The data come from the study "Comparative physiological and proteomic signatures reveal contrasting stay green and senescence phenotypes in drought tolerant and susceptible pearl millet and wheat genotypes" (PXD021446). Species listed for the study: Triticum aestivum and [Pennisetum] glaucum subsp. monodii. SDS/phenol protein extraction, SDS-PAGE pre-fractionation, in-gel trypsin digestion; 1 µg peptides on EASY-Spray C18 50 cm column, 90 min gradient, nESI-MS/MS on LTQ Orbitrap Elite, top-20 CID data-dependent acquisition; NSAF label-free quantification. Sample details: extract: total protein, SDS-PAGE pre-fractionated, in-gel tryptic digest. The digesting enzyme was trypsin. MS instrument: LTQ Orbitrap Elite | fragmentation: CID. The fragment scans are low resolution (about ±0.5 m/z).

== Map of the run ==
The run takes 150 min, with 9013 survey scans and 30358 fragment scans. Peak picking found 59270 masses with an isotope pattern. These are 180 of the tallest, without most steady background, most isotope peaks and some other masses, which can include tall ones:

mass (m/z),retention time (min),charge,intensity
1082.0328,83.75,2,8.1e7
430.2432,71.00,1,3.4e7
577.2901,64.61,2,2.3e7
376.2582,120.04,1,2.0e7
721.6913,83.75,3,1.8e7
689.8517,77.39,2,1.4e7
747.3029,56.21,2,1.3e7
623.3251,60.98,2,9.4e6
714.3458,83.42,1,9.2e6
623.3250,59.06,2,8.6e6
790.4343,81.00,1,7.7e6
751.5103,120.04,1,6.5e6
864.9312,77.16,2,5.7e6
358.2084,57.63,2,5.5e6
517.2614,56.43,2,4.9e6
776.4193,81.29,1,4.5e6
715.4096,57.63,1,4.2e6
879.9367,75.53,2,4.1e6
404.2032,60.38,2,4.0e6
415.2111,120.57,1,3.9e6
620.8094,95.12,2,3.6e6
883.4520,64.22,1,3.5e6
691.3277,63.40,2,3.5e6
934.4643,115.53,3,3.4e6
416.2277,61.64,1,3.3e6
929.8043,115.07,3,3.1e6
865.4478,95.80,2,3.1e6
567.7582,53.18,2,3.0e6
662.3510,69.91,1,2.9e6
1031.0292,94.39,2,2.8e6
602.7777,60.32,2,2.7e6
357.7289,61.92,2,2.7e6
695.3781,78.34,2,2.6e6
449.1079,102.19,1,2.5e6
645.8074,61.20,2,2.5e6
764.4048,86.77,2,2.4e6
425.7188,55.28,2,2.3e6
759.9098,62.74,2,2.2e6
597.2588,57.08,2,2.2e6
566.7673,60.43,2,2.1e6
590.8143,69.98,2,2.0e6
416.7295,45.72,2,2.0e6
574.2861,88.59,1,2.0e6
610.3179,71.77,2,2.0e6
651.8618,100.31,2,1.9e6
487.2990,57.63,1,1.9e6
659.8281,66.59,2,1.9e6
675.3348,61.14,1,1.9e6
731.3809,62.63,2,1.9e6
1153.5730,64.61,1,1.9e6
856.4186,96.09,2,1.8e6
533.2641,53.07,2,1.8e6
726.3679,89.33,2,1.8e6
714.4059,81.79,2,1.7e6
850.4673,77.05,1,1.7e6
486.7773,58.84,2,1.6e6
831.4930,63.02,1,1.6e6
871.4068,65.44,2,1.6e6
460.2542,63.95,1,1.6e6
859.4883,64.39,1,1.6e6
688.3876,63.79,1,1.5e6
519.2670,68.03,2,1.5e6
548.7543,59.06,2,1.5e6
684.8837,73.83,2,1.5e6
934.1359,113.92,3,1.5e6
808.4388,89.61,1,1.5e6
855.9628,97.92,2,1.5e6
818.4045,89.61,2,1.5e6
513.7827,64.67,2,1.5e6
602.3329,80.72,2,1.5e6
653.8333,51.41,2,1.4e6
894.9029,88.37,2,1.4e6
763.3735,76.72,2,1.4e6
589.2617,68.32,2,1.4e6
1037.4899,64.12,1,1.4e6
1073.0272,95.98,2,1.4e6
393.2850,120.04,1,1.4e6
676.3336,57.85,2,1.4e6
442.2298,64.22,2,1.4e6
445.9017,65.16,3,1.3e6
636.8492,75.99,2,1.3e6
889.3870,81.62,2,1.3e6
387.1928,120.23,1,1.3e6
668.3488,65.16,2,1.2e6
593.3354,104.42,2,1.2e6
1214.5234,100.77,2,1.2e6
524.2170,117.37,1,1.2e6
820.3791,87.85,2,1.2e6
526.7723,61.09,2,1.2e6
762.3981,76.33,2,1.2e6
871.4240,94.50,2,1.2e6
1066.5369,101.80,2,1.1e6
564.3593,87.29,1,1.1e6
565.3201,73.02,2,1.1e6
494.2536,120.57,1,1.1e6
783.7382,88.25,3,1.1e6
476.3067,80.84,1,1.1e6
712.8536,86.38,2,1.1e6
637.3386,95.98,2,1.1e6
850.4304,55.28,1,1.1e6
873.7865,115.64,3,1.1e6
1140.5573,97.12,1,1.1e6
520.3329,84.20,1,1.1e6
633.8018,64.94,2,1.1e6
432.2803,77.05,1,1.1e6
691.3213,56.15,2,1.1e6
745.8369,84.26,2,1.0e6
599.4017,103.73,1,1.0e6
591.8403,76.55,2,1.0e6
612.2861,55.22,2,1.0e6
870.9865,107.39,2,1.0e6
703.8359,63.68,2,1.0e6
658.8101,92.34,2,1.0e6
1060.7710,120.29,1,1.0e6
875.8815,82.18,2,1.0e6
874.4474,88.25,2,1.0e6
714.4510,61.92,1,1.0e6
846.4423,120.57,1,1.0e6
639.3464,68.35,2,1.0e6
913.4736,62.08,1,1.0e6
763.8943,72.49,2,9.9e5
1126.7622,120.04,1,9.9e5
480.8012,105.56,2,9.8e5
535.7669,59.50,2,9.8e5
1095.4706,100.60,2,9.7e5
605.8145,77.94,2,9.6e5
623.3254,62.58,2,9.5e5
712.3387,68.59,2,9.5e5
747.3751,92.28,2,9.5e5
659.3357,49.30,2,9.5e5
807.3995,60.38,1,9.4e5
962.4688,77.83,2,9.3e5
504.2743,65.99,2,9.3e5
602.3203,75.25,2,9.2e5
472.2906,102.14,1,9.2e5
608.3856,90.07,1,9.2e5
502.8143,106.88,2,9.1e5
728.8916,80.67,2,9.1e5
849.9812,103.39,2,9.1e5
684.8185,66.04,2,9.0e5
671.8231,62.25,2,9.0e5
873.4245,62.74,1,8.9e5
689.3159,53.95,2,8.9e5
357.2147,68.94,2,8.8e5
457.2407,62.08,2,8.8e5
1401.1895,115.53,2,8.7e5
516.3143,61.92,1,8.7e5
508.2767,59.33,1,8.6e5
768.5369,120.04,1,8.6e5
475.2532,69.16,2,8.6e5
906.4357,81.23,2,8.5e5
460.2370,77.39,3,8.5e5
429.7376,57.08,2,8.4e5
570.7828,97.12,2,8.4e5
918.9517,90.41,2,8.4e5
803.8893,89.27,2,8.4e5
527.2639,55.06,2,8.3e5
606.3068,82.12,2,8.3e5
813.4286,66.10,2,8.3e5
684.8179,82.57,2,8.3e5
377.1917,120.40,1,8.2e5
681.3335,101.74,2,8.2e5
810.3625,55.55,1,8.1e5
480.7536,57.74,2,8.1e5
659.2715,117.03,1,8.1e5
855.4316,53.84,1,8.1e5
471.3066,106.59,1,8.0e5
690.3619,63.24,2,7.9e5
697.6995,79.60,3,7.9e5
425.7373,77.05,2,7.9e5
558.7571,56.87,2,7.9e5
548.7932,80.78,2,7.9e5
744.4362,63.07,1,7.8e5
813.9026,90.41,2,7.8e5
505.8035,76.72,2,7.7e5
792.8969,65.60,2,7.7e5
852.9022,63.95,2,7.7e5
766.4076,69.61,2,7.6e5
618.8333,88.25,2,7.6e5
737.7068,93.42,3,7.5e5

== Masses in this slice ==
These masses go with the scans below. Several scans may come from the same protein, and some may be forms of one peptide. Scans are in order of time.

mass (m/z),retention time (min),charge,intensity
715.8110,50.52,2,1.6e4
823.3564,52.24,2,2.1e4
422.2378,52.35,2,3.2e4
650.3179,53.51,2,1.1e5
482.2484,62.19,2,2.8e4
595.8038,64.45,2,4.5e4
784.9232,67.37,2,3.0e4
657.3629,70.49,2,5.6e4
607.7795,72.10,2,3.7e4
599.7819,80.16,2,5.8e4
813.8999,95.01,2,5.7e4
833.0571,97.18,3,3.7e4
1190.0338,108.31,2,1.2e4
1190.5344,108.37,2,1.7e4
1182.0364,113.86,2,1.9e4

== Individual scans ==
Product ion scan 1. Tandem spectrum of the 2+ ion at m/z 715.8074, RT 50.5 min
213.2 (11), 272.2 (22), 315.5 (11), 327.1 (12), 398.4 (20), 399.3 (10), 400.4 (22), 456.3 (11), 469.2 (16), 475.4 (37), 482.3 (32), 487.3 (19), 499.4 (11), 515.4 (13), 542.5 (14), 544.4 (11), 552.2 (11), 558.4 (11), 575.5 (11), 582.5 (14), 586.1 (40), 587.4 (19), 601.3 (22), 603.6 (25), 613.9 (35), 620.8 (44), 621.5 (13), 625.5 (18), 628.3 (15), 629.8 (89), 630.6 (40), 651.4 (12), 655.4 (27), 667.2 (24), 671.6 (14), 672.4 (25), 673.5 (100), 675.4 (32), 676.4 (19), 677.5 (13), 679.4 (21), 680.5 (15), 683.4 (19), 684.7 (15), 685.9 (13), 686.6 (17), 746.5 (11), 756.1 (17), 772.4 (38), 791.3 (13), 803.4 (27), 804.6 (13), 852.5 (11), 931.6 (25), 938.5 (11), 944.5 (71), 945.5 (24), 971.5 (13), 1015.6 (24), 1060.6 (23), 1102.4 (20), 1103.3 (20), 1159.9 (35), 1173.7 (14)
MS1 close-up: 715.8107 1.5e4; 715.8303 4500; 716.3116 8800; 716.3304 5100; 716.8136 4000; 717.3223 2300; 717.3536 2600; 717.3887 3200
Best match: DAAASAGDADADQPR
Confidence: high, 90%
Matched peaks:
213.2 11 ?
272.2 22 y2
315.5 11 ?
327.1 12 ?
398.4 20 b5-H2O
399.3 10 ?
400.4 22 y3
456.3 11 ?
469.2 16 b6-H2O
475.4 37 ?
482.3 32 ?
487.3 19 b6
499.4 11 ?
515.4 13 y4
542.5 14 ?
544.4 11 b7
552.2 11 ?
558.4 11 ?
575.5 11 ?
582.5 14 ?
586.1 40 ?
587.4 19 y12++
601.3 22 ?
603.6 25 ?
613.9 35 ?
620.8 44 ?
621.5 13 ?
625.5 18 ?
628.3 15 ?
629.8 89 ?
630.6 40 ?
651.4 12 ?
655.4 27 ?
667.2 24 ?
671.6 14 ?
672.4 25 ?
673.5 100 ?
675.4 32 ?
676.4 19 ?
677.5 13 ?
679.4 21 ?
680.5 15 ?
683.4 19 ?
684.7 15 ?
685.9 13 ?
686.6 17 ?
746.5 11 ?
756.1 17 ?
772.4 38 y7
791.3 13 ?
803.4 27 ?
804.6 13 ?
852.5 11 ?
931.6 25 ?
938.5 11 ?
944.5 71 y9
945.5 24 y9 isotope
971.5 13 ?
1015.6 24 y10
1060.6 23 ?
1102.4 20 y11
1103.3 20 ?
1159.9 35 ?
1173.7 14 y12

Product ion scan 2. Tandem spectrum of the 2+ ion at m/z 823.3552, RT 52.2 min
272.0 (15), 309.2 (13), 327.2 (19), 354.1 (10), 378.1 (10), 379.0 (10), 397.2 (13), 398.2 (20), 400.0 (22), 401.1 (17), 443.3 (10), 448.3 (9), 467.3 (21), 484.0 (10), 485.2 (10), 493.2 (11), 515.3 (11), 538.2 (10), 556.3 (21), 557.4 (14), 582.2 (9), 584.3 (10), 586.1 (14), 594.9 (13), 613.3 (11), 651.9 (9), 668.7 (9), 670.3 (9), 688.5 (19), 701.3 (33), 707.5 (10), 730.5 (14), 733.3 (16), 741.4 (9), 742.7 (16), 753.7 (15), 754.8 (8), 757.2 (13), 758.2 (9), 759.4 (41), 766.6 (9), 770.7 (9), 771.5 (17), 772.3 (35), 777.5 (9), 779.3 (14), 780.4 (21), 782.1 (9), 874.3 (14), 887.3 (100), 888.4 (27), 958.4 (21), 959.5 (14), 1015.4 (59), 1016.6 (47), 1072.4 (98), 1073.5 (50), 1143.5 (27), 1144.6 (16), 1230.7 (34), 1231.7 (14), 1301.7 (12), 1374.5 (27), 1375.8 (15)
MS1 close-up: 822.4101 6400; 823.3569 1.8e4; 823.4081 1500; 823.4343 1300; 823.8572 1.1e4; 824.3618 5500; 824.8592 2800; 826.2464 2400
Best match: DAASASAGGADADADQPR
Confidence: very high, 99%
Matched peaks:
272.0 15 y2
309.2 13 ?
327.2 19 b4-H2O
354.1 10 ?
378.1 10 ?
379.0 10 ?
397.2 13 ?
398.2 20 b5-H2O
400.0 22 ?
401.1 17 ?
443.3 10 ?
448.3 9 ?
467.3 21 ?
484.0 10 ?
485.2 10 ?
493.2 11 ?
515.3 11 y4
538.2 10 ?
556.3 21 ?
557.4 14 ?
582.2 9 ?
584.3 10 ?
586.1 14 y5
594.9 13 ?
613.3 11 ?
651.9 9 ?
668.7 9 ?
670.3 9 b9-H2O
688.5 19 ?
701.3 33 y6
707.5 10 ?
730.5 14 y16++
733.3 16 ?
741.4 9 ?
742.7 16 ?
753.7 15 ?
754.8 8 ?
757.2 13 ?
758.2 9 ?
759.4 41 b10
766.6 9 ?
770.7 9 ?
771.5 17 ?
772.3 35 y7
777.5 9 ?
779.3 14 ?
780.4 21 ?
782.1 9 ?
874.3 14 b11
887.3 100 y8
888.4 27 y8 isotope
958.4 21 y9
959.5 14 y9 isotope
1015.4 59 y10
1016.6 47 y10 isotope
1072.4 98 y11
1073.5 50 y11 isotope
1143.5 27 y12
1144.6 16 y12 isotope
1230.7 34 y13
1231.7 14 y13 isotope
1301.7 12 ?
1374.5 27 b16
1375.8 15 ?

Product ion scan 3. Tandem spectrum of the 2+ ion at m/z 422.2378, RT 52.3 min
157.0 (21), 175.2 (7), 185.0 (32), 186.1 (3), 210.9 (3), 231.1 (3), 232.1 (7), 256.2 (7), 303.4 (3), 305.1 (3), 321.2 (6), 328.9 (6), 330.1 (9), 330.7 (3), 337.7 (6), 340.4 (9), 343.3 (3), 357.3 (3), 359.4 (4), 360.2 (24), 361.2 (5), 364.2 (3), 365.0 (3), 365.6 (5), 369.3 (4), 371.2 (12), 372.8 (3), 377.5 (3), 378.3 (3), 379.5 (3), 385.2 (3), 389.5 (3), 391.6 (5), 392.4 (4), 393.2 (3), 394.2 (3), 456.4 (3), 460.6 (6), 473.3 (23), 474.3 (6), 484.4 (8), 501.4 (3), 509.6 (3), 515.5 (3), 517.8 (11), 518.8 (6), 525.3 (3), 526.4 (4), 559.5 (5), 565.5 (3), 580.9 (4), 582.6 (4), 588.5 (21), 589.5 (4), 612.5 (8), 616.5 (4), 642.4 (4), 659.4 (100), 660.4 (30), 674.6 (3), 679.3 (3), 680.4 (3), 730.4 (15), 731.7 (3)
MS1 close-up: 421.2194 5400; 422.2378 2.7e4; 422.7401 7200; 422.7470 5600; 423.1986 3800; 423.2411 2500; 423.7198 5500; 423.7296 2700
Best match: LAADLQGR
Confidence: very high, 99%
Matched peaks:
157.0 21 a2 or y1-H2O
175.2 7 y1
185.0 32 b2
186.1 3 ?
210.9 3 ?
231.1 3 ?
232.1 7 y2
256.2 7 b3
303.4 3 ?
305.1 3 ?
321.2 6 ?
328.9 6 ?
330.1 9 y6++
330.7 3 ?
337.7 6 ?
340.4 9 ?
343.3 3 ?
357.3 3 ?
359.4 4 ?
360.2 24 y3
361.2 5 y3 isotope
364.2 3 ?
365.0 3 ?
365.6 5 ?
369.3 4 ?
371.2 12 b4
372.8 3 ?
377.5 3 ?
378.3 3 ?
379.5 3 ?
385.2 3 ?
389.5 3 ?
391.6 5 ?
392.4 4 ?
393.2 3 ?
394.2 3 ?
456.4 3 ?
460.6 6 ?
473.3 23 y4
474.3 6 y4 isotope
484.4 8 b5
501.4 3 ?
509.6 3 ?
515.5 3 ?
517.8 11 ?
518.8 6 ?
525.3 3 ?
526.4 4 ?
559.5 5 ?
565.5 3 ?
580.9 4 ?
582.6 4 ?
588.5 21 y5
589.5 4 y5 isotope
612.5 8 b6
616.5 4 ?
642.4 4 ?
659.4 100 y6
660.4 30 y6 isotope
674.6 3 ?
679.3 3 ?
680.4 3 ?
730.4 15 y7
731.7 3 ?

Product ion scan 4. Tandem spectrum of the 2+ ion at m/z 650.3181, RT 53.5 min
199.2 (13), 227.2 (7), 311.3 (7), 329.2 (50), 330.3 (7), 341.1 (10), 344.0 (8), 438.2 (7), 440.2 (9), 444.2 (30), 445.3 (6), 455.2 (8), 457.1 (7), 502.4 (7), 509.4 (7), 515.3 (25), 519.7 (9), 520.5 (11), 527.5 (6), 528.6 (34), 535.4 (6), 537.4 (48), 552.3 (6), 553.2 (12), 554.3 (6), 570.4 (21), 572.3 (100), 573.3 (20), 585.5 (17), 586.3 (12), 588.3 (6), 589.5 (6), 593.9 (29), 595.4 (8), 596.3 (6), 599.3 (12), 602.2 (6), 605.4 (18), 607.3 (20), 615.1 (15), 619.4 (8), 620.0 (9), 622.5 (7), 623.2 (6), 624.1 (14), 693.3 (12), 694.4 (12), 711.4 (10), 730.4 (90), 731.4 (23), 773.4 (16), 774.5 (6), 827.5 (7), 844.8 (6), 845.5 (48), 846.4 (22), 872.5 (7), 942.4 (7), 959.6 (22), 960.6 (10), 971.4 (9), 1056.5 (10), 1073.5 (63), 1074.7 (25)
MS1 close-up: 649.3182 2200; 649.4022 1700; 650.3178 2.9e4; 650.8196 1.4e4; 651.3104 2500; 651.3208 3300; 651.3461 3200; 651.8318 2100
Best match: LLNNDSAGADGPR
Confidence: very high, 99%
Matched peaks:
199.2 13 a2
227.2 7 b2
311.3 7 y3-H2O
329.2 50 y3
330.3 7 ?
341.1 10 b3
344.0 8 ?
438.2 7 b4-NH3
440.2 9 ?
444.2 30 y4
445.3 6 y4 isotope
455.2 8 b4
457.1 7 ?
502.4 7 ?
509.4 7 ?
515.3 25 y5
519.7 9 ?
520.5 11 ?
527.5 6 ?
528.6 34 ?
535.4 6 ?
537.4 48 y11++
552.3 6 b5-H2O
553.2 12 b5-NH3
554.3 6 ?
570.4 21 b5
572.3 100 y6
573.3 20 y6 isotope
585.5 17 ?
586.3 12 ?
588.3 6 ?
589.5 6 ?
593.9 29 y12++
595.4 8 ?
596.3 6 ?
599.3 12 ?
602.2 6 ?
605.4 18 ?
607.3 20 ?
615.1 15 ?
619.4 8 ?
620.0 9 ?
622.5 7 ?
623.2 6 ?
624.1 14 ?
693.3 12 ?
694.4 12 ?
711.4 10 b7-NH3
730.4 90 y8
731.4 23 y8 isotope
773.4 16 ?
774.5 6 ?
827.5 7 y9-H2O
844.8 6 ?
845.5 48 y9
846.4 22 y9 isotope
872.5 7 ?
942.4 7 y10-NH3
959.6 22 y10
960.6 10 y10 isotope
971.4 9 b10
1056.5 10 y11-NH3
1073.5 63 y11
1074.7 25 y11 isotope

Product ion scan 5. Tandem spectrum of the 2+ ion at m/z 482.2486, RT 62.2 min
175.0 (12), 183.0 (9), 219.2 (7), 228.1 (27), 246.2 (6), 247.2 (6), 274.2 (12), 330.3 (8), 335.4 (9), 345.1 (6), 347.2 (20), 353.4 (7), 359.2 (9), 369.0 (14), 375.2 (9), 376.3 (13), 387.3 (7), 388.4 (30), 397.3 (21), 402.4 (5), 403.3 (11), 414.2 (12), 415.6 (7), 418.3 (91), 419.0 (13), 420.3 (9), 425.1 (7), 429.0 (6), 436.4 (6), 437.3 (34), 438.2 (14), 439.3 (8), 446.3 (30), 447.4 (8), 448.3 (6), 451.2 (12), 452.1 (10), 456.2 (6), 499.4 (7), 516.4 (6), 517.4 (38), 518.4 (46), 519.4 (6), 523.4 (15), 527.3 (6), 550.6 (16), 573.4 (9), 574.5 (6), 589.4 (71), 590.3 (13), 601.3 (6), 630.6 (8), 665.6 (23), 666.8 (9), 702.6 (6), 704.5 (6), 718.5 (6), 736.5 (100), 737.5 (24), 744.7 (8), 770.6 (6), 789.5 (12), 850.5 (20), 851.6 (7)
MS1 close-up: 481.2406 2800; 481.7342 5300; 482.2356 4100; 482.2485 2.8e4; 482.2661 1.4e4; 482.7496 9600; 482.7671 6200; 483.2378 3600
Best match: GAVFADEVR
Confidence: very high, 99%
Matched peaks:
175.0 12 ?
183.0 9 ?
219.2 7 ?
228.1 27 b3
246.2 6 ?
247.2 6 ?
274.2 12 y2
330.3 8 ?
335.4 9 ?
345.1 6 ?
347.2 20 ?
353.4 7 ?
359.2 9 ?
369.0 14 y6++
375.2 9 b4
376.3 13 ?
387.3 7 ?
388.4 30 ?
397.3 21 ?
402.4 5 ?
403.3 11 y3
414.2 12 ?
415.6 7 ?
418.3 91 y7++
419.0 13 ?
420.3 9 ?
425.1 7 ?
429.0 6 ?
436.4 6 ?
437.3 34 ?
438.2 14 ?
439.3 8 ?
446.3 30 b5
447.4 8 b5 isotope
448.3 6 ?
451.2 12 ?
452.1 10 ?
456.2 6 ?
499.4 7 ?
516.4 6 ?
517.4 38 ?
518.4 46 y4
519.4 6 y4 isotope
523.4 15 ?
527.3 6 ?
550.6 16 ?
573.4 9 ?
574.5 6 ?
589.4 71 y5
590.3 13 y5 isotope
601.3 6 ?
630.6 8 ?
665.6 23 ?
666.8 9 ?
702.6 6 ?
704.5 6 ?
718.5 6 y6-H2O
736.5 100 y6
737.5 24 y6 isotope
744.7 8 ?
770.6 6 ?
789.5 12 b8
850.5 20 ?
851.6 7 ?

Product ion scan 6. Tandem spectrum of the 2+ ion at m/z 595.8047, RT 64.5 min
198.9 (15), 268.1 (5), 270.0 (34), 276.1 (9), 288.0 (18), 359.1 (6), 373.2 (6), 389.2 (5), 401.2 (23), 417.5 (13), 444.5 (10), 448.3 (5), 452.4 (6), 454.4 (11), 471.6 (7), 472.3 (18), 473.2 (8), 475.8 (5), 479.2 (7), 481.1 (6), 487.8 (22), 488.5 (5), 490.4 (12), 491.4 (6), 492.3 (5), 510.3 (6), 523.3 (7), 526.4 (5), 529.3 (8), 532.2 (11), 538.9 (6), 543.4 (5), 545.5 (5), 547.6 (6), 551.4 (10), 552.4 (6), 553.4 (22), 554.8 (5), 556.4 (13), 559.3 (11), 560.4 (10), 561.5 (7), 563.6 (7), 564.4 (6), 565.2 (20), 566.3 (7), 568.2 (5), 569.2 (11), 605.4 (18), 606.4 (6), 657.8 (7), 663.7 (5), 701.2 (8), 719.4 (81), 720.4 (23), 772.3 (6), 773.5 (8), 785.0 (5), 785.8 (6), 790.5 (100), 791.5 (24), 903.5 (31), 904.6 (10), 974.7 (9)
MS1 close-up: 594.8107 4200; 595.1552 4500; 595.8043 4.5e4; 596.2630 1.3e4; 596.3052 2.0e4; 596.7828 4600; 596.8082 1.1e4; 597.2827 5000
Best match: DTALANDTLTR
Confidence: very high, 99%
Matched peaks:
198.9 15 ?
268.1 5 ?
270.0 34 ?
276.1 9 y2
288.0 18 b3
359.1 6 ?
373.2 6 a4
389.2 5 y3
401.2 23 b4
417.5 13 ?
444.5 10 ?
448.3 5 ?
452.4 6 y8++
454.4 11 b5-H2O
471.6 7 ?
472.3 18 b5
473.2 8 ?
475.8 5 ?
479.2 7 ?
481.1 6 ?
487.8 22 y9++
488.5 5 ?
490.4 12 y4
491.4 6 ?
492.3 5 ?
510.3 6 ?
523.3 7 ?
526.4 5 ?
529.3 8 ?
532.2 11 ?
538.9 6 ?
543.4 5 ?
545.5 5 ?
547.6 6 ?
551.4 10 ?
552.4 6 ?
553.4 22 ?
554.8 5 ?
556.4 13 ?
559.3 11 ?
560.4 10 ?
561.5 7 ?
563.6 7 ?
564.4 6 ?
565.2 20 ?
566.3 7 ?
568.2 5 ?
569.2 11 b6-NH3
605.4 18 y5
606.4 6 y5 isotope
657.8 7 ?
663.7 5 ?
701.2 8 ?
719.4 81 y6
720.4 23 y6 isotope
772.3 6 ?
773.5 8 y7-NH3
785.0 5 ?
785.8 6 ?
790.5 100 y7
791.5 24 y7 isotope
903.5 31 y8
904.6 10 y8 isotope
974.7 9 y9

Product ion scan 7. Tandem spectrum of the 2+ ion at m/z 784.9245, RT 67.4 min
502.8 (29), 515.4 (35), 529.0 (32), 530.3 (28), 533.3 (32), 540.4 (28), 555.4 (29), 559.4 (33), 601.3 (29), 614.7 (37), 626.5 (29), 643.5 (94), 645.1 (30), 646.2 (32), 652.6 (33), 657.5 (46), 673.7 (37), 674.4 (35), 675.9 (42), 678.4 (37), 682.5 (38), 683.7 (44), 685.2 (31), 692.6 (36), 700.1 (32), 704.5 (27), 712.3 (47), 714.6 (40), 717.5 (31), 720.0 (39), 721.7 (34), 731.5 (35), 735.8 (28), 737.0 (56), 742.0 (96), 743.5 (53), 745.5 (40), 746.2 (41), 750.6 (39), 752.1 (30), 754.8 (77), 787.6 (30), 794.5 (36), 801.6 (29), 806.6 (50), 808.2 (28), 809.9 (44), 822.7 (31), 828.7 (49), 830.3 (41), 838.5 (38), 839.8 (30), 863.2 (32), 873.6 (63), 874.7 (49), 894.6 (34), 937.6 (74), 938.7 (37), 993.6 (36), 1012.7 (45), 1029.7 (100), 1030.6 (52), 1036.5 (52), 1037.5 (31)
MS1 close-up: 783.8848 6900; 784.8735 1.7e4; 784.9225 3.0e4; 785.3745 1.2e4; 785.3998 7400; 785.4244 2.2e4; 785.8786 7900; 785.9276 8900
Best match: VAQQLGVDDPSK(carb)IR
Confidence: very low, 25%
Matched peaks:
502.8 29 ?
515.4 35 ?
529.0 32 ?
530.3 28 ?
533.3 32 ?
540.4 28 b5
555.4 29 ?
559.4 33 ?
601.3 29 ?
614.7 37 ?
626.5 29 y5-NH3
643.5 94 y5
645.1 30 ?
646.2 32 ?
652.6 33 ?
657.5 46 ?
673.7 37 ?
674.4 35 ?
675.9 42 ?
678.4 37 ?
682.5 38 ?
683.7 44 ?
685.2 31 ?
692.6 36 ?
700.1 32 ?
704.5 27 ?
712.3 47 ?
714.6 40 ?
717.5 31 ?
720.0 39 ?
721.7 34 ?
731.5 35 ?
735.8 28 y13++
737.0 56 ?
742.0 96 ?
743.5 53 ?
745.5 40 ?
746.2 41 ?
750.6 39 ?
752.1 30 ?
754.8 77 ?
787.6 30 ?
794.5 36 ?
801.6 29 ?
806.6 50 ?
808.2 28 ?
809.9 44 ?
822.7 31 ?
828.7 49 ?
830.3 41 ?
838.5 38 ?
839.8 30 ?
863.2 32 ?
873.6 63 y7
874.7 49 ?
894.6 34 ?
937.6 74 ?
938.7 37 ?
993.6 36 ?
1012.7 45 ?
1029.7 100 y9
1030.6 52 y9 isotope
1036.5 52 ?
1037.5 31 ?

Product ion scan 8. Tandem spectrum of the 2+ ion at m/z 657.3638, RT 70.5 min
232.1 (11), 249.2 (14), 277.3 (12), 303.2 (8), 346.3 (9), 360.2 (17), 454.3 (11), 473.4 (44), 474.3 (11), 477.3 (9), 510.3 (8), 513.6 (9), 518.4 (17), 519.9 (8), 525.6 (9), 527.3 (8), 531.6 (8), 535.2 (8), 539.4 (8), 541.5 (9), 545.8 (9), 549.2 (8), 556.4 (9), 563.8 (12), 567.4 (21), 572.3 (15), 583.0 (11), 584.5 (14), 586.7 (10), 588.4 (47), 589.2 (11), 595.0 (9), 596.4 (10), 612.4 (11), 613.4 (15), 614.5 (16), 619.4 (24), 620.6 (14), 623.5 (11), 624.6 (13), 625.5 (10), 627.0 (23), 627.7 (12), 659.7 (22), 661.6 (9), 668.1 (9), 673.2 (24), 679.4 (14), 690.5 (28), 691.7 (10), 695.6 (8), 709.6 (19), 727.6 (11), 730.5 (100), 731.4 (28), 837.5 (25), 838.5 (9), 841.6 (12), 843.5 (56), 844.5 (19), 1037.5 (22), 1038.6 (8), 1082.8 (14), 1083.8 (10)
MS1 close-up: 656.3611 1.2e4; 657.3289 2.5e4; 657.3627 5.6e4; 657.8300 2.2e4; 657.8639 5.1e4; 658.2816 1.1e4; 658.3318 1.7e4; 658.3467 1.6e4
Compared with scan 3, the neutral mass is about 470.25 Da heavier. Recurring here: that scan's y2, y3, y4, y5 and y7. Moved by the same mass: that scan's b4 to 841.6 (b8 here).
Best match: VAEK(carb)LAADLQGR
Confidence: high, 85%
Could also be: (carb)-VAEKLAADLQGR - very low, 5%
Localization is not certain.
Matched peaks, taking the likeliest candidate:
232.1 11 y2
249.2 14 ?
277.3 12 ?
303.2 8 ?
346.3 9 ?
360.2 17 y3
454.3 11 b4-NH3
473.4 44 y4
474.3 11 y4 isotope
477.3 9 ?
510.3 8 ?
513.6 9 ?
518.4 17 ?
519.9 8 ?
525.6 9 ?
527.3 8 ?
531.6 8 ?
535.2 8 ?
539.4 8 ?
541.5 9 ?
545.8 9 ?
549.2 8 ?
556.4 9 a5
563.8 12 ?
567.4 21 b5-NH3
572.3 15 ?
583.0 11 ?
584.5 14 b5
586.7 10 ?
588.4 47 y5
589.2 11 y5 isotope
595.0 9 ?
596.4 10 ?
612.4 11 ?
613.4 15 ?
614.5 16 ?
619.4 24 ?
620.6 14 ?
623.5 11 ?
624.6 13 ?
625.5 10 ?
627.0 23 ?
627.7 12 ?
659.7 22 ?
661.6 9 ?
668.1 9 ?
673.2 24 ?
679.4 14 ?
690.5 28 ?
691.7 10 ?
695.6 8 ?
709.6 19 ?
727.6 11 ?
730.5 100 y7
731.4 28 y7 isotope
837.5 25 ?
838.5 9 ?
841.6 12 b8
843.5 56 y8
844.5 19 y8 isotope
1037.5 22 ?
1038.6 8 ?
1082.8 14 ?
1083.8 10 ?

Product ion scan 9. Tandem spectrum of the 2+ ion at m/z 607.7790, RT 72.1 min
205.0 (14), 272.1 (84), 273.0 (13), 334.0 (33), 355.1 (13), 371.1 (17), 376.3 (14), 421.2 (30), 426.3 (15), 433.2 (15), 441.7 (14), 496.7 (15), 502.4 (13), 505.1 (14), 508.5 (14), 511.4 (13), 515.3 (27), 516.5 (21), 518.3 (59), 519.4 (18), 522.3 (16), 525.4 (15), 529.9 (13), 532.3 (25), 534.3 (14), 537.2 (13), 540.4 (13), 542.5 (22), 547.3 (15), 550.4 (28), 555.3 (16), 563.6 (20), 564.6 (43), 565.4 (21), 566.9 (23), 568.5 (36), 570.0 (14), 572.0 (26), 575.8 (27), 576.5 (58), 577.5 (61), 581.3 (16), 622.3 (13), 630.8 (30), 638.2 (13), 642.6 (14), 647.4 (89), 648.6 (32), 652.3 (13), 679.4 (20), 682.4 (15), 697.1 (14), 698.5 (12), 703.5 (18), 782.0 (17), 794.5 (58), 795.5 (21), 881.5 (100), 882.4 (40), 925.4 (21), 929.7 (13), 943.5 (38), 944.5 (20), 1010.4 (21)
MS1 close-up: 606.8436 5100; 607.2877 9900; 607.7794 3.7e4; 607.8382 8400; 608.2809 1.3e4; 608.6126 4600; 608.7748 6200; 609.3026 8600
Best match: FGESFEM(ox)VPR
Confidence: very high, 99%
Matched peaks:
205.0 14 b2
272.1 84 y2
273.0 13 ?
334.0 33 b3
355.1 13 ?
371.1 17 y3
376.3 14 ?
421.2 30 b4
426.3 15 ?
433.2 15 ?
441.7 14 ?
496.7 15 ?
502.4 13 ?
505.1 14 ?
508.5 14 ?
511.4 13 ?
515.3 27 ?
516.5 21 ?
518.3 59 y4
519.4 18 y4 isotope
522.3 16 ?
525.4 15 ?
529.9 13 ?
532.3 25 ?
534.3 14 y9++
537.2 13 ?
540.4 13 ?
542.5 22 ?
547.3 15 ?
550.4 28 ?
555.3 16 ?
563.6 20 ?
564.6 43 ?
565.4 21 ?
566.9 23 ?
568.5 36 b5
570.0 14 ?
572.0 26 ?
575.8 27 ?
576.5 58 ?
577.5 61 ?
581.3 16 ?
622.3 13 ?
630.8 30 ?
638.2 13 ?
642.6 14 ?
647.4 89 y5
648.6 32 ?
652.3 13 ?
679.4 20 b6-H2O
682.4 15 ?
697.1 14 ?
698.5 12 ?
703.5 18 ?
782.0 17 ?
794.5 58 y6
795.5 21 y6 isotope
881.5 100 y7
882.4 40 y7 isotope
925.4 21 b8-H2O
929.7 13 ?
943.5 38 b8
944.5 20 b8 isotope
1010.4 21 y8

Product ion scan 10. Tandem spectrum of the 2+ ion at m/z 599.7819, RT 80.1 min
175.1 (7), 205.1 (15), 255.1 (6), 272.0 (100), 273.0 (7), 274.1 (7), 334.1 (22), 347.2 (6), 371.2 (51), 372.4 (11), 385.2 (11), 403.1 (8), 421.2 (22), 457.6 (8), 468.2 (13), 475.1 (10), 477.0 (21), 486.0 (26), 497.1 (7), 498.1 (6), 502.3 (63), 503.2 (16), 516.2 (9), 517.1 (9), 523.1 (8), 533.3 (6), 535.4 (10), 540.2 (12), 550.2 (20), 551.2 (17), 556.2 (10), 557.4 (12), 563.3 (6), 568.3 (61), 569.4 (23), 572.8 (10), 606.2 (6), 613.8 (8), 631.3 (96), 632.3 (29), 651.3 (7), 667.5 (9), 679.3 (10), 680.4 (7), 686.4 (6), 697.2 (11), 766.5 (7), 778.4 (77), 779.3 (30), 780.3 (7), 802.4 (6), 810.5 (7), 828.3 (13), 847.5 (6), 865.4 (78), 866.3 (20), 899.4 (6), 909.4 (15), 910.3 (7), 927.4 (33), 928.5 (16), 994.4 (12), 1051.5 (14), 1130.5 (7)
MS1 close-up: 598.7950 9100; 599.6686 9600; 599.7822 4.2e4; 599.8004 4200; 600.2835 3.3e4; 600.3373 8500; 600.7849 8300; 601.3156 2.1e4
Compared with scan 9, the neutral mass is about 15.99 Da lighter. Shared peaks include that scan's b2, b3, b4, b5, y2 and y3. Moved by the same mass: scan 9's b8 to 927.4, y4 to 502.3, y5 to 631.3, y6 to 778.4, y7 to 865.4.
Best match: FGESFEMVPR
Confidence: very high, 99%
Matched peaks:
175.1 7 y1
205.1 15 b2
255.1 6 y2-NH3
272.0 100 y2
273.0 7 ?
274.1 7 ?
334.1 22 b3
347.2 6 ?
371.2 51 y3
372.4 11 ?
385.2 11 ?
403.1 8 b4-H2O
421.2 22 b4
457.6 8 ?
468.2 13 ?
475.1 10 ?
477.0 21 ?
486.0 26 ?
497.1 7 ?
498.1 6 ?
502.3 63 y4
503.2 16 y4 isotope
516.2 9 ?
517.1 9 ?
523.1 8 ?
533.3 6 ?
535.4 10 ?
540.2 12 a5
550.2 20 b5-H2O
551.2 17 ?
556.2 10 ?
557.4 12 ?
563.3 6 ?
568.3 61 b5
569.4 23 b5 isotope
572.8 10 ?
606.2 6 ?
613.8 8 ?
631.3 96 y5
632.3 29 y5 isotope
651.3 7 ?
667.5 9 ?
679.3 10 b6-H2O
680.4 7 ?
686.4 6 ?
697.2 11 b6
766.5 7 ?
778.4 77 y6
779.3 30 y6 isotope
780.3 7 ?
802.4 6 ?
810.5 7 ?
828.3 13 b7
847.5 6 y7-H2O
865.4 78 y7
866.3 20 y7 isotope
899.4 6 a8
909.4 15 b8-H2O
910.3 7 b8-H2O isotope
927.4 33 b8
928.5 16 b8 isotope
994.4 12 y8
1051.5 14 y9
1130.5 7 ?

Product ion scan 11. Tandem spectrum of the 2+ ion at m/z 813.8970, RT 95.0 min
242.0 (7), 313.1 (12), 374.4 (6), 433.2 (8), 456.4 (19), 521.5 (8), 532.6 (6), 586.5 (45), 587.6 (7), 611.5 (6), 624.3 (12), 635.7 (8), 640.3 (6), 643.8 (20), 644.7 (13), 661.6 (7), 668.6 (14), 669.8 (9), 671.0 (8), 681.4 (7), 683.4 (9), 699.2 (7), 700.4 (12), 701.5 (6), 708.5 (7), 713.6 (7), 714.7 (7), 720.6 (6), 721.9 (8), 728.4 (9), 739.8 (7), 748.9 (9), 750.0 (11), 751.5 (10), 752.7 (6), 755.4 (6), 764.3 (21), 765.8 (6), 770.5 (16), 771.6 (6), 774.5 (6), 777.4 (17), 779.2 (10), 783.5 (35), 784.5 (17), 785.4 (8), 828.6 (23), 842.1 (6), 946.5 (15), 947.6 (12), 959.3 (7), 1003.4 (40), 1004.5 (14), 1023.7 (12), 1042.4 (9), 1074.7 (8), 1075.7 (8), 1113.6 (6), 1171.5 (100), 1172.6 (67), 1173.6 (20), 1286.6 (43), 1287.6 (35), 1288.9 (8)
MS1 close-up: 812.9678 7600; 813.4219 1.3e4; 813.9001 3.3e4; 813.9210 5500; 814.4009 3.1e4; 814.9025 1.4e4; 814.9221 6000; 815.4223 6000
Best match: ALGVDPAGYDFFAGAR
Confidence: very high, 99%
Matched peaks:
242.0 7 b3
313.1 12 a4
374.4 6 y4
433.2 8 ?
456.4 19 b5
521.5 8 y5
532.6 6 ?
586.5 45 y11++
587.6 7 ?
611.5 6 ?
624.3 12 b7
635.7 8 ?
640.3 6 ?
643.8 20 y12++
644.7 13 ?
661.6 7 ?
668.6 14 y6
669.8 9 ?
671.0 8 ?
681.4 7 b8
683.4 9 ?
699.2 7 ?
700.4 12 ?
701.5 6 ?
708.5 7 ?
713.6 7 ?
714.7 7 ?
720.6 6 ?
721.9 8 y14++
728.4 9 ?
739.8 7 ?
748.9 9 ?
750.0 11 ?
751.5 10 ?
752.7 6 ?
755.4 6 ?
764.3 21 ?
765.8 6 ?
770.5 16 ?
771.6 6 ?
774.5 6 ?
777.4 17 ?
779.2 10 ?
783.5 35 y7
784.5 17 y7 isotope
785.4 8 ?
828.6 23 ?
842.1 6 ?
946.5 15 y8
947.6 12 y8 isotope
959.3 7 ?
1003.4 40 y9
1004.5 14 y9 isotope
1023.7 12 ?
1042.4 9 ?
1074.7 8 y10
1075.7 8 ?
1113.6 6 ?
1171.5 100 y11
1172.6 67 y11 isotope
1173.6 20 ?
1286.6 43 y12
1287.6 35 y12 isotope
1288.9 8 ?

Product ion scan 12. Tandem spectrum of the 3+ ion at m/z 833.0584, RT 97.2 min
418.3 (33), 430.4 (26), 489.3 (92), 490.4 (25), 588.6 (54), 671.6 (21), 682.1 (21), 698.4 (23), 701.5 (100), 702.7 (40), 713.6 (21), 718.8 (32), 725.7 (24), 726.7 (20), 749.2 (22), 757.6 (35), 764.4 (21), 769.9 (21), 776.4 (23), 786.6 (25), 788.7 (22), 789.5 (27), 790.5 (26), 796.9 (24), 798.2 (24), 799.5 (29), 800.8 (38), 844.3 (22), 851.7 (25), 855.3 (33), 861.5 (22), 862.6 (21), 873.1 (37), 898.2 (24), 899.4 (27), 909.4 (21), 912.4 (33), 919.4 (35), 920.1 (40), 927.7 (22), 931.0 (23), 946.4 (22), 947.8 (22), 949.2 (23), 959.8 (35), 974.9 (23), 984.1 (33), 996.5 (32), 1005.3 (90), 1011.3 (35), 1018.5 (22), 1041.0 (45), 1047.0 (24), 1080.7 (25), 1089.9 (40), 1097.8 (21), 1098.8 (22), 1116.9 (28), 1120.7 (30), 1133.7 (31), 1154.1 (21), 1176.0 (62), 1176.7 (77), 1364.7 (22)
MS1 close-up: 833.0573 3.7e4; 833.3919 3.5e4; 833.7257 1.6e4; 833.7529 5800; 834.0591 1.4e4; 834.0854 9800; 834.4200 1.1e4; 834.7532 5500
Best match: no peptide assigned

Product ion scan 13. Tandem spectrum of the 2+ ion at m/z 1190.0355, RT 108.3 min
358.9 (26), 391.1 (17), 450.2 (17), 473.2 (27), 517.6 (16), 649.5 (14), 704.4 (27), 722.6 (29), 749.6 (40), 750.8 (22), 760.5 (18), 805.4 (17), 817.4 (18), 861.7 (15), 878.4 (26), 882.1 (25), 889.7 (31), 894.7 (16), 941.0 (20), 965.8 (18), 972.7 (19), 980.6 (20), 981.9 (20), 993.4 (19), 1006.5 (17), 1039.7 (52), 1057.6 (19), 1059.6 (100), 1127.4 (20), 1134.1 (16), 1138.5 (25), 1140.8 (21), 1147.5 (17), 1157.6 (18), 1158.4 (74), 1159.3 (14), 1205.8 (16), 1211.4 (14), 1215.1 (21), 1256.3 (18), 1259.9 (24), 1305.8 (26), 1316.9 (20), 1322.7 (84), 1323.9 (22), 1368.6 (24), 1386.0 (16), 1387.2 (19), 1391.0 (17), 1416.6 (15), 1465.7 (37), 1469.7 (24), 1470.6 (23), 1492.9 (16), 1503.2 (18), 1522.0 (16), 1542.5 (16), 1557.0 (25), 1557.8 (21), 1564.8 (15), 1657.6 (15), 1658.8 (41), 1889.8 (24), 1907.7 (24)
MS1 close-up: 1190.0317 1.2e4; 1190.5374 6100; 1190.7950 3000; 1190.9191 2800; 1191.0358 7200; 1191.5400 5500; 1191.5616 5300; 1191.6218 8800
Best match: ESDWGFTSFM(ox)PLSELYNPSR
Confidence: high, 90%
Matched peaks:
358.9 26 ?
391.1 17 ?
450.2 17 ?
473.2 27 y4
517.6 16 ?
649.5 14 ?
704.4 27 b6-H2O
722.6 29 ?
749.6 40 y6
750.8 22 y6 isotope
760.5 18 ?
805.4 17 b7-H2O
817.4 18 ?
861.7 15 ?
878.4 26 y7
882.1 25 ?
889.7 31 ?
894.7 16 ?
941.0 20 ?
965.8 18 ?
972.7 19 ?
980.6 20 ?
981.9 20 ?
993.4 19 ?
1006.5 17 ?
1039.7 52 ?
1057.6 19 b9
1059.6 100 ?
1127.4 20 ?
1134.1 16 ?
1138.5 25 ?
1140.8 21 ?
1147.5 17 ?
1157.6 18 y10-H2O
1158.4 74 ?
1159.3 14 ?
1205.8 16 ?
1211.4 14 ?
1215.1 21 ?
1256.3 18 ?
1259.9 24 ?
1305.8 26 ?
1316.9 20 ?
1322.7 84 y11
1323.9 22 y11 isotope
1368.6 24 ?
1386.0 16 ?
1387.2 19 ?
1391.0 17 ?
1416.6 15 ?
1465.7 37 ?
1469.7 24 y12
1470.6 23 y12 isotope
1492.9 16 ?
1503.2 18 ?
1522.0 16 ?
1542.5 16 ?
1557.0 25 y13
1557.8 21 y13 isotope
1564.8 15 ?
1657.6 15 y14
1658.8 41 ?
1889.8 24 ?
1907.7 24 ?

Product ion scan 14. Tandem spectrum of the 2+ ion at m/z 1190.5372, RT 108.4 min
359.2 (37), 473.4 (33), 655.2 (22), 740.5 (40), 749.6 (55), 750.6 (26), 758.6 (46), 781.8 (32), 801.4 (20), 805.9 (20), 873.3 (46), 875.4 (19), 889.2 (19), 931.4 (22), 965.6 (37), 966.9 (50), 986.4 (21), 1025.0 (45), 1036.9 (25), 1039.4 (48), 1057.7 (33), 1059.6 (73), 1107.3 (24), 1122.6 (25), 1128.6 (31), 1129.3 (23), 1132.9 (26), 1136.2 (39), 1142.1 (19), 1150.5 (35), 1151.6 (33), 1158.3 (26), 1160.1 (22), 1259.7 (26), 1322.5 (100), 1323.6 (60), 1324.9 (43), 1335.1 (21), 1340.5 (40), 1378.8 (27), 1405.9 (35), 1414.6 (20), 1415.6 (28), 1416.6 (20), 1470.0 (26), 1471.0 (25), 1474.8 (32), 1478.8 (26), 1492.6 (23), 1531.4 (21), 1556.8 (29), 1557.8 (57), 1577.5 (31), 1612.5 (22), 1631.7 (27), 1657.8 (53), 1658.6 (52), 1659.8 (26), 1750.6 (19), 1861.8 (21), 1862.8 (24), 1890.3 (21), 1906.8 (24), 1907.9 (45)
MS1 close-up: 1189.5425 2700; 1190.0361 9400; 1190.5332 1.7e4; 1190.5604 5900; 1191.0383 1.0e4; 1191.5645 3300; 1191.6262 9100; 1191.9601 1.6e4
Best match: ESDWGFTSFM(ox)PLSELYNPSR picked at isotope +1
Confidence: high, 90%
Matched peaks:
359.2 37 y3
473.4 33 y4
655.2 22 ?
740.5 40 ?
749.6 55 y6
750.6 26 y6 isotope
758.6 46 ?
781.8 32 ?
801.4 20 ?
805.9 20 ?
873.3 46 ?
875.4 19 ?
889.2 19 ?
931.4 22 y16++
965.6 37 y8
966.9 50 ?
986.4 21 ?
1025.0 45 ?
1036.9 25 ?
1039.4 48 b9-H2O
1057.7 33 b9
1059.6 73 ?
1107.3 24 ?
1122.6 25 ?
1128.6 31 ?
1129.3 23 ?
1132.9 26 ?
1136.2 39 ?
1142.1 19 ?
1150.5 35 ?
1151.6 33 ?
1158.3 26 ?
1160.1 22 ?
1259.7 26 ?
1322.5 100 y11
1323.6 60 y11 isotope
1324.9 43 ?
1335.1 21 ?
1340.5 40 ?
1378.8 27 ?
1405.9 35 ?
1414.6 20 b12
1415.6 28 ?
1416.6 20 ?
1470.0 26 y12
1471.0 25 y12 isotope
1474.8 32 ?
1478.8 26 ?
1492.6 23 ?
1531.4 21 ?
1556.8 29 y13
1557.8 57 ?
1577.5 31 ?
1612.5 22 b14-H2O
1631.7 27 ?
1657.8 53 y14
1658.6 52 ?
1659.8 26 ?
1750.6 19 ?
1861.8 21 y16
1862.8 24 y16 isotope
1890.3 21 ?
1906.8 24 b16
1907.9 45 ?

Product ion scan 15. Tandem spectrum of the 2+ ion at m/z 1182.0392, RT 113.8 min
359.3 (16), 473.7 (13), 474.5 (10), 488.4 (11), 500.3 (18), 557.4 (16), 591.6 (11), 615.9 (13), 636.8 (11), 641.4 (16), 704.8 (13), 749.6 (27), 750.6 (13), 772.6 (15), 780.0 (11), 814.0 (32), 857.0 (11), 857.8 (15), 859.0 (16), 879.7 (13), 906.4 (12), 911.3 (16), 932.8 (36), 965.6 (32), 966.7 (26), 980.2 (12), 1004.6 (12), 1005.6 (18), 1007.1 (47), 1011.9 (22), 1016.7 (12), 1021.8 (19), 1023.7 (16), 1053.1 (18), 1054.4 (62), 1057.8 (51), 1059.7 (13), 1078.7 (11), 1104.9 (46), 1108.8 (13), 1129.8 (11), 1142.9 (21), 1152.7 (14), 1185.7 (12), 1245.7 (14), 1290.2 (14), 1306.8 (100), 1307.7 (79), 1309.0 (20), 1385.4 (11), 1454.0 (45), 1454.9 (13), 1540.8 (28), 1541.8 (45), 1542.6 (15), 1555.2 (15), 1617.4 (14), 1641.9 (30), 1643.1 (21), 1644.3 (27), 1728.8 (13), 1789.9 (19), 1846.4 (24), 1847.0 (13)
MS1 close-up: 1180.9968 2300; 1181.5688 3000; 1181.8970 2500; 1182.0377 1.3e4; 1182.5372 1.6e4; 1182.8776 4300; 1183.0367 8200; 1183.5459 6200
Against scan 13, this peptide measures about 15.99 Da lighter. Recurring here: that scan's b9 and y6. Moved by the same mass: scan 13's y11 to 1306.8, y12 to 1454.0, y13 to 1540.8, y14 to 1641.9.
Best match: ESDWGFTSFMPLSELYNPSR
Confidence: very high, 98%
Matched peaks:
359.3 16 y3
473.7 13 ?
474.5 10 ?
488.4 11 ?
500.3 18 b4-H2O
557.4 16 b5-H2O
591.6 11 ?
615.9 13 ?
636.8 11 ?
641.4 16 ?
704.8 13 ?
749.6 27 y6
750.6 13 y6 isotope
772.6 15 ?
780.0 11 ?
814.0 32 ?
857.0 11 ?
857.8 15 ?
859.0 16 ?
879.7 13 ?
906.4 12 ?
911.3 16 ?
932.8 36 ?
965.6 32 y8
966.7 26 ?
980.2 12 ?
1004.6 12 ?
1005.6 18 ?
1007.1 47 ?
1011.9 22 ?
1016.7 12 y17++
1021.8 19 ?
1023.7 16 ?
1053.1 18 ?
1054.4 62 ?
1057.8 51 b9
1059.7 13 ?
1078.7 11 y9
1104.9 46 ?
1108.8 13 ?
1129.8 11 ?
1142.9 21 ?
1152.7 14 ?
1185.7 12 ?
1245.7 14 ?
1290.2 14 ?
1306.8 100 y11
1307.7 79 y11 isotope
1309.0 20 ?
1385.4 11 ?
1454.0 45 y12
1454.9 13 y12 isotope
1540.8 28 y13
1541.8 45 ?
1542.6 15 ?
1555.2 15 ?
1617.4 14 ?
1641.9 30 y14
1643.1 21 y14 isotope
1644.3 27 ?
1728.8 13 ?
1789.9 19 ?
1846.4 24 ?
1847.0 13 ?

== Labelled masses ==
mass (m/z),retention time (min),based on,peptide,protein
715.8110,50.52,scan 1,DAAASAGDADADQPR,a variant or close relative of RNA helicase (A0A3B6Q946)
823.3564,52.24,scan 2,DAASASAGGADADADQPR,RNA helicase (A0A3B6Q946)
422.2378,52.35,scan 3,LAADLQGR,wis1
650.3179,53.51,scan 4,LLNNDSAGADGPR,RNA helicase (A0A3B6Q946)
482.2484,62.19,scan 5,GAVFADEVR,Glycosyltransferase (A0A3B5XUV9)
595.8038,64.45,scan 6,DTALANDTLTR,RNA helicase (A0A3B6Q946)
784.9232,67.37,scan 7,VAQQLGVDDPSK(carb)IR (only a guess),"ubiquitinyl hydrolase 1 (A0A9R1ETA9), if the peptide is right"
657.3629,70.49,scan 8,VAEK(carb)LAADLQGR (site uncertain),wis1
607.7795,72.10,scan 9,FGESFEM(ox)VPR,CCT-theta (A0A3B6QB47)
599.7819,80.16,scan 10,FGESFEMVPR,CCT-theta (A0A3B6QB47)
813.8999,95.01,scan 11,ALGVDPAGYDFFAGAR,Glycosyltransferase (A0A3B5XUV9)
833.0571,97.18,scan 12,unassigned,-
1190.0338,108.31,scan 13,ESDWGFTSFM(ox)PLSELYNPSR,ubiquitinyl hydrolase 1 (A0A9R1ETA9)
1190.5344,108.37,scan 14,ESDWGFTSFM(ox)PLSELYNPSR picked at isotope +1,ubiquitinyl hydrolase 1 (A0A9R1ETA9)
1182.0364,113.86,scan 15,ESDWGFTSFMPLSELYNPSR,ubiquitinyl hydrolase 1 (A0A9R1ETA9)

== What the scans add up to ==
- Scans 1, 2, 4 and 6: 4 peptides of RNA helicase (LOC123143060, A0A3B6Q946, Triticum aestivum) or of its close relatives.
- Scans 3 and 8: 2 peptides of Putative aldehyde dehydrogenase WIS1 (wis1, A0A9R1DRX8, Triticum aestivum). These scans cover residues 282-293 of its 551 residues.
- Scans 5 and 11: 2 peptides of Glycosyltransferase (LOC123188810, A0A3B5XUV9, Triticum aestivum). These scans cover residues 64-79 and 423-431 of its 485 residues.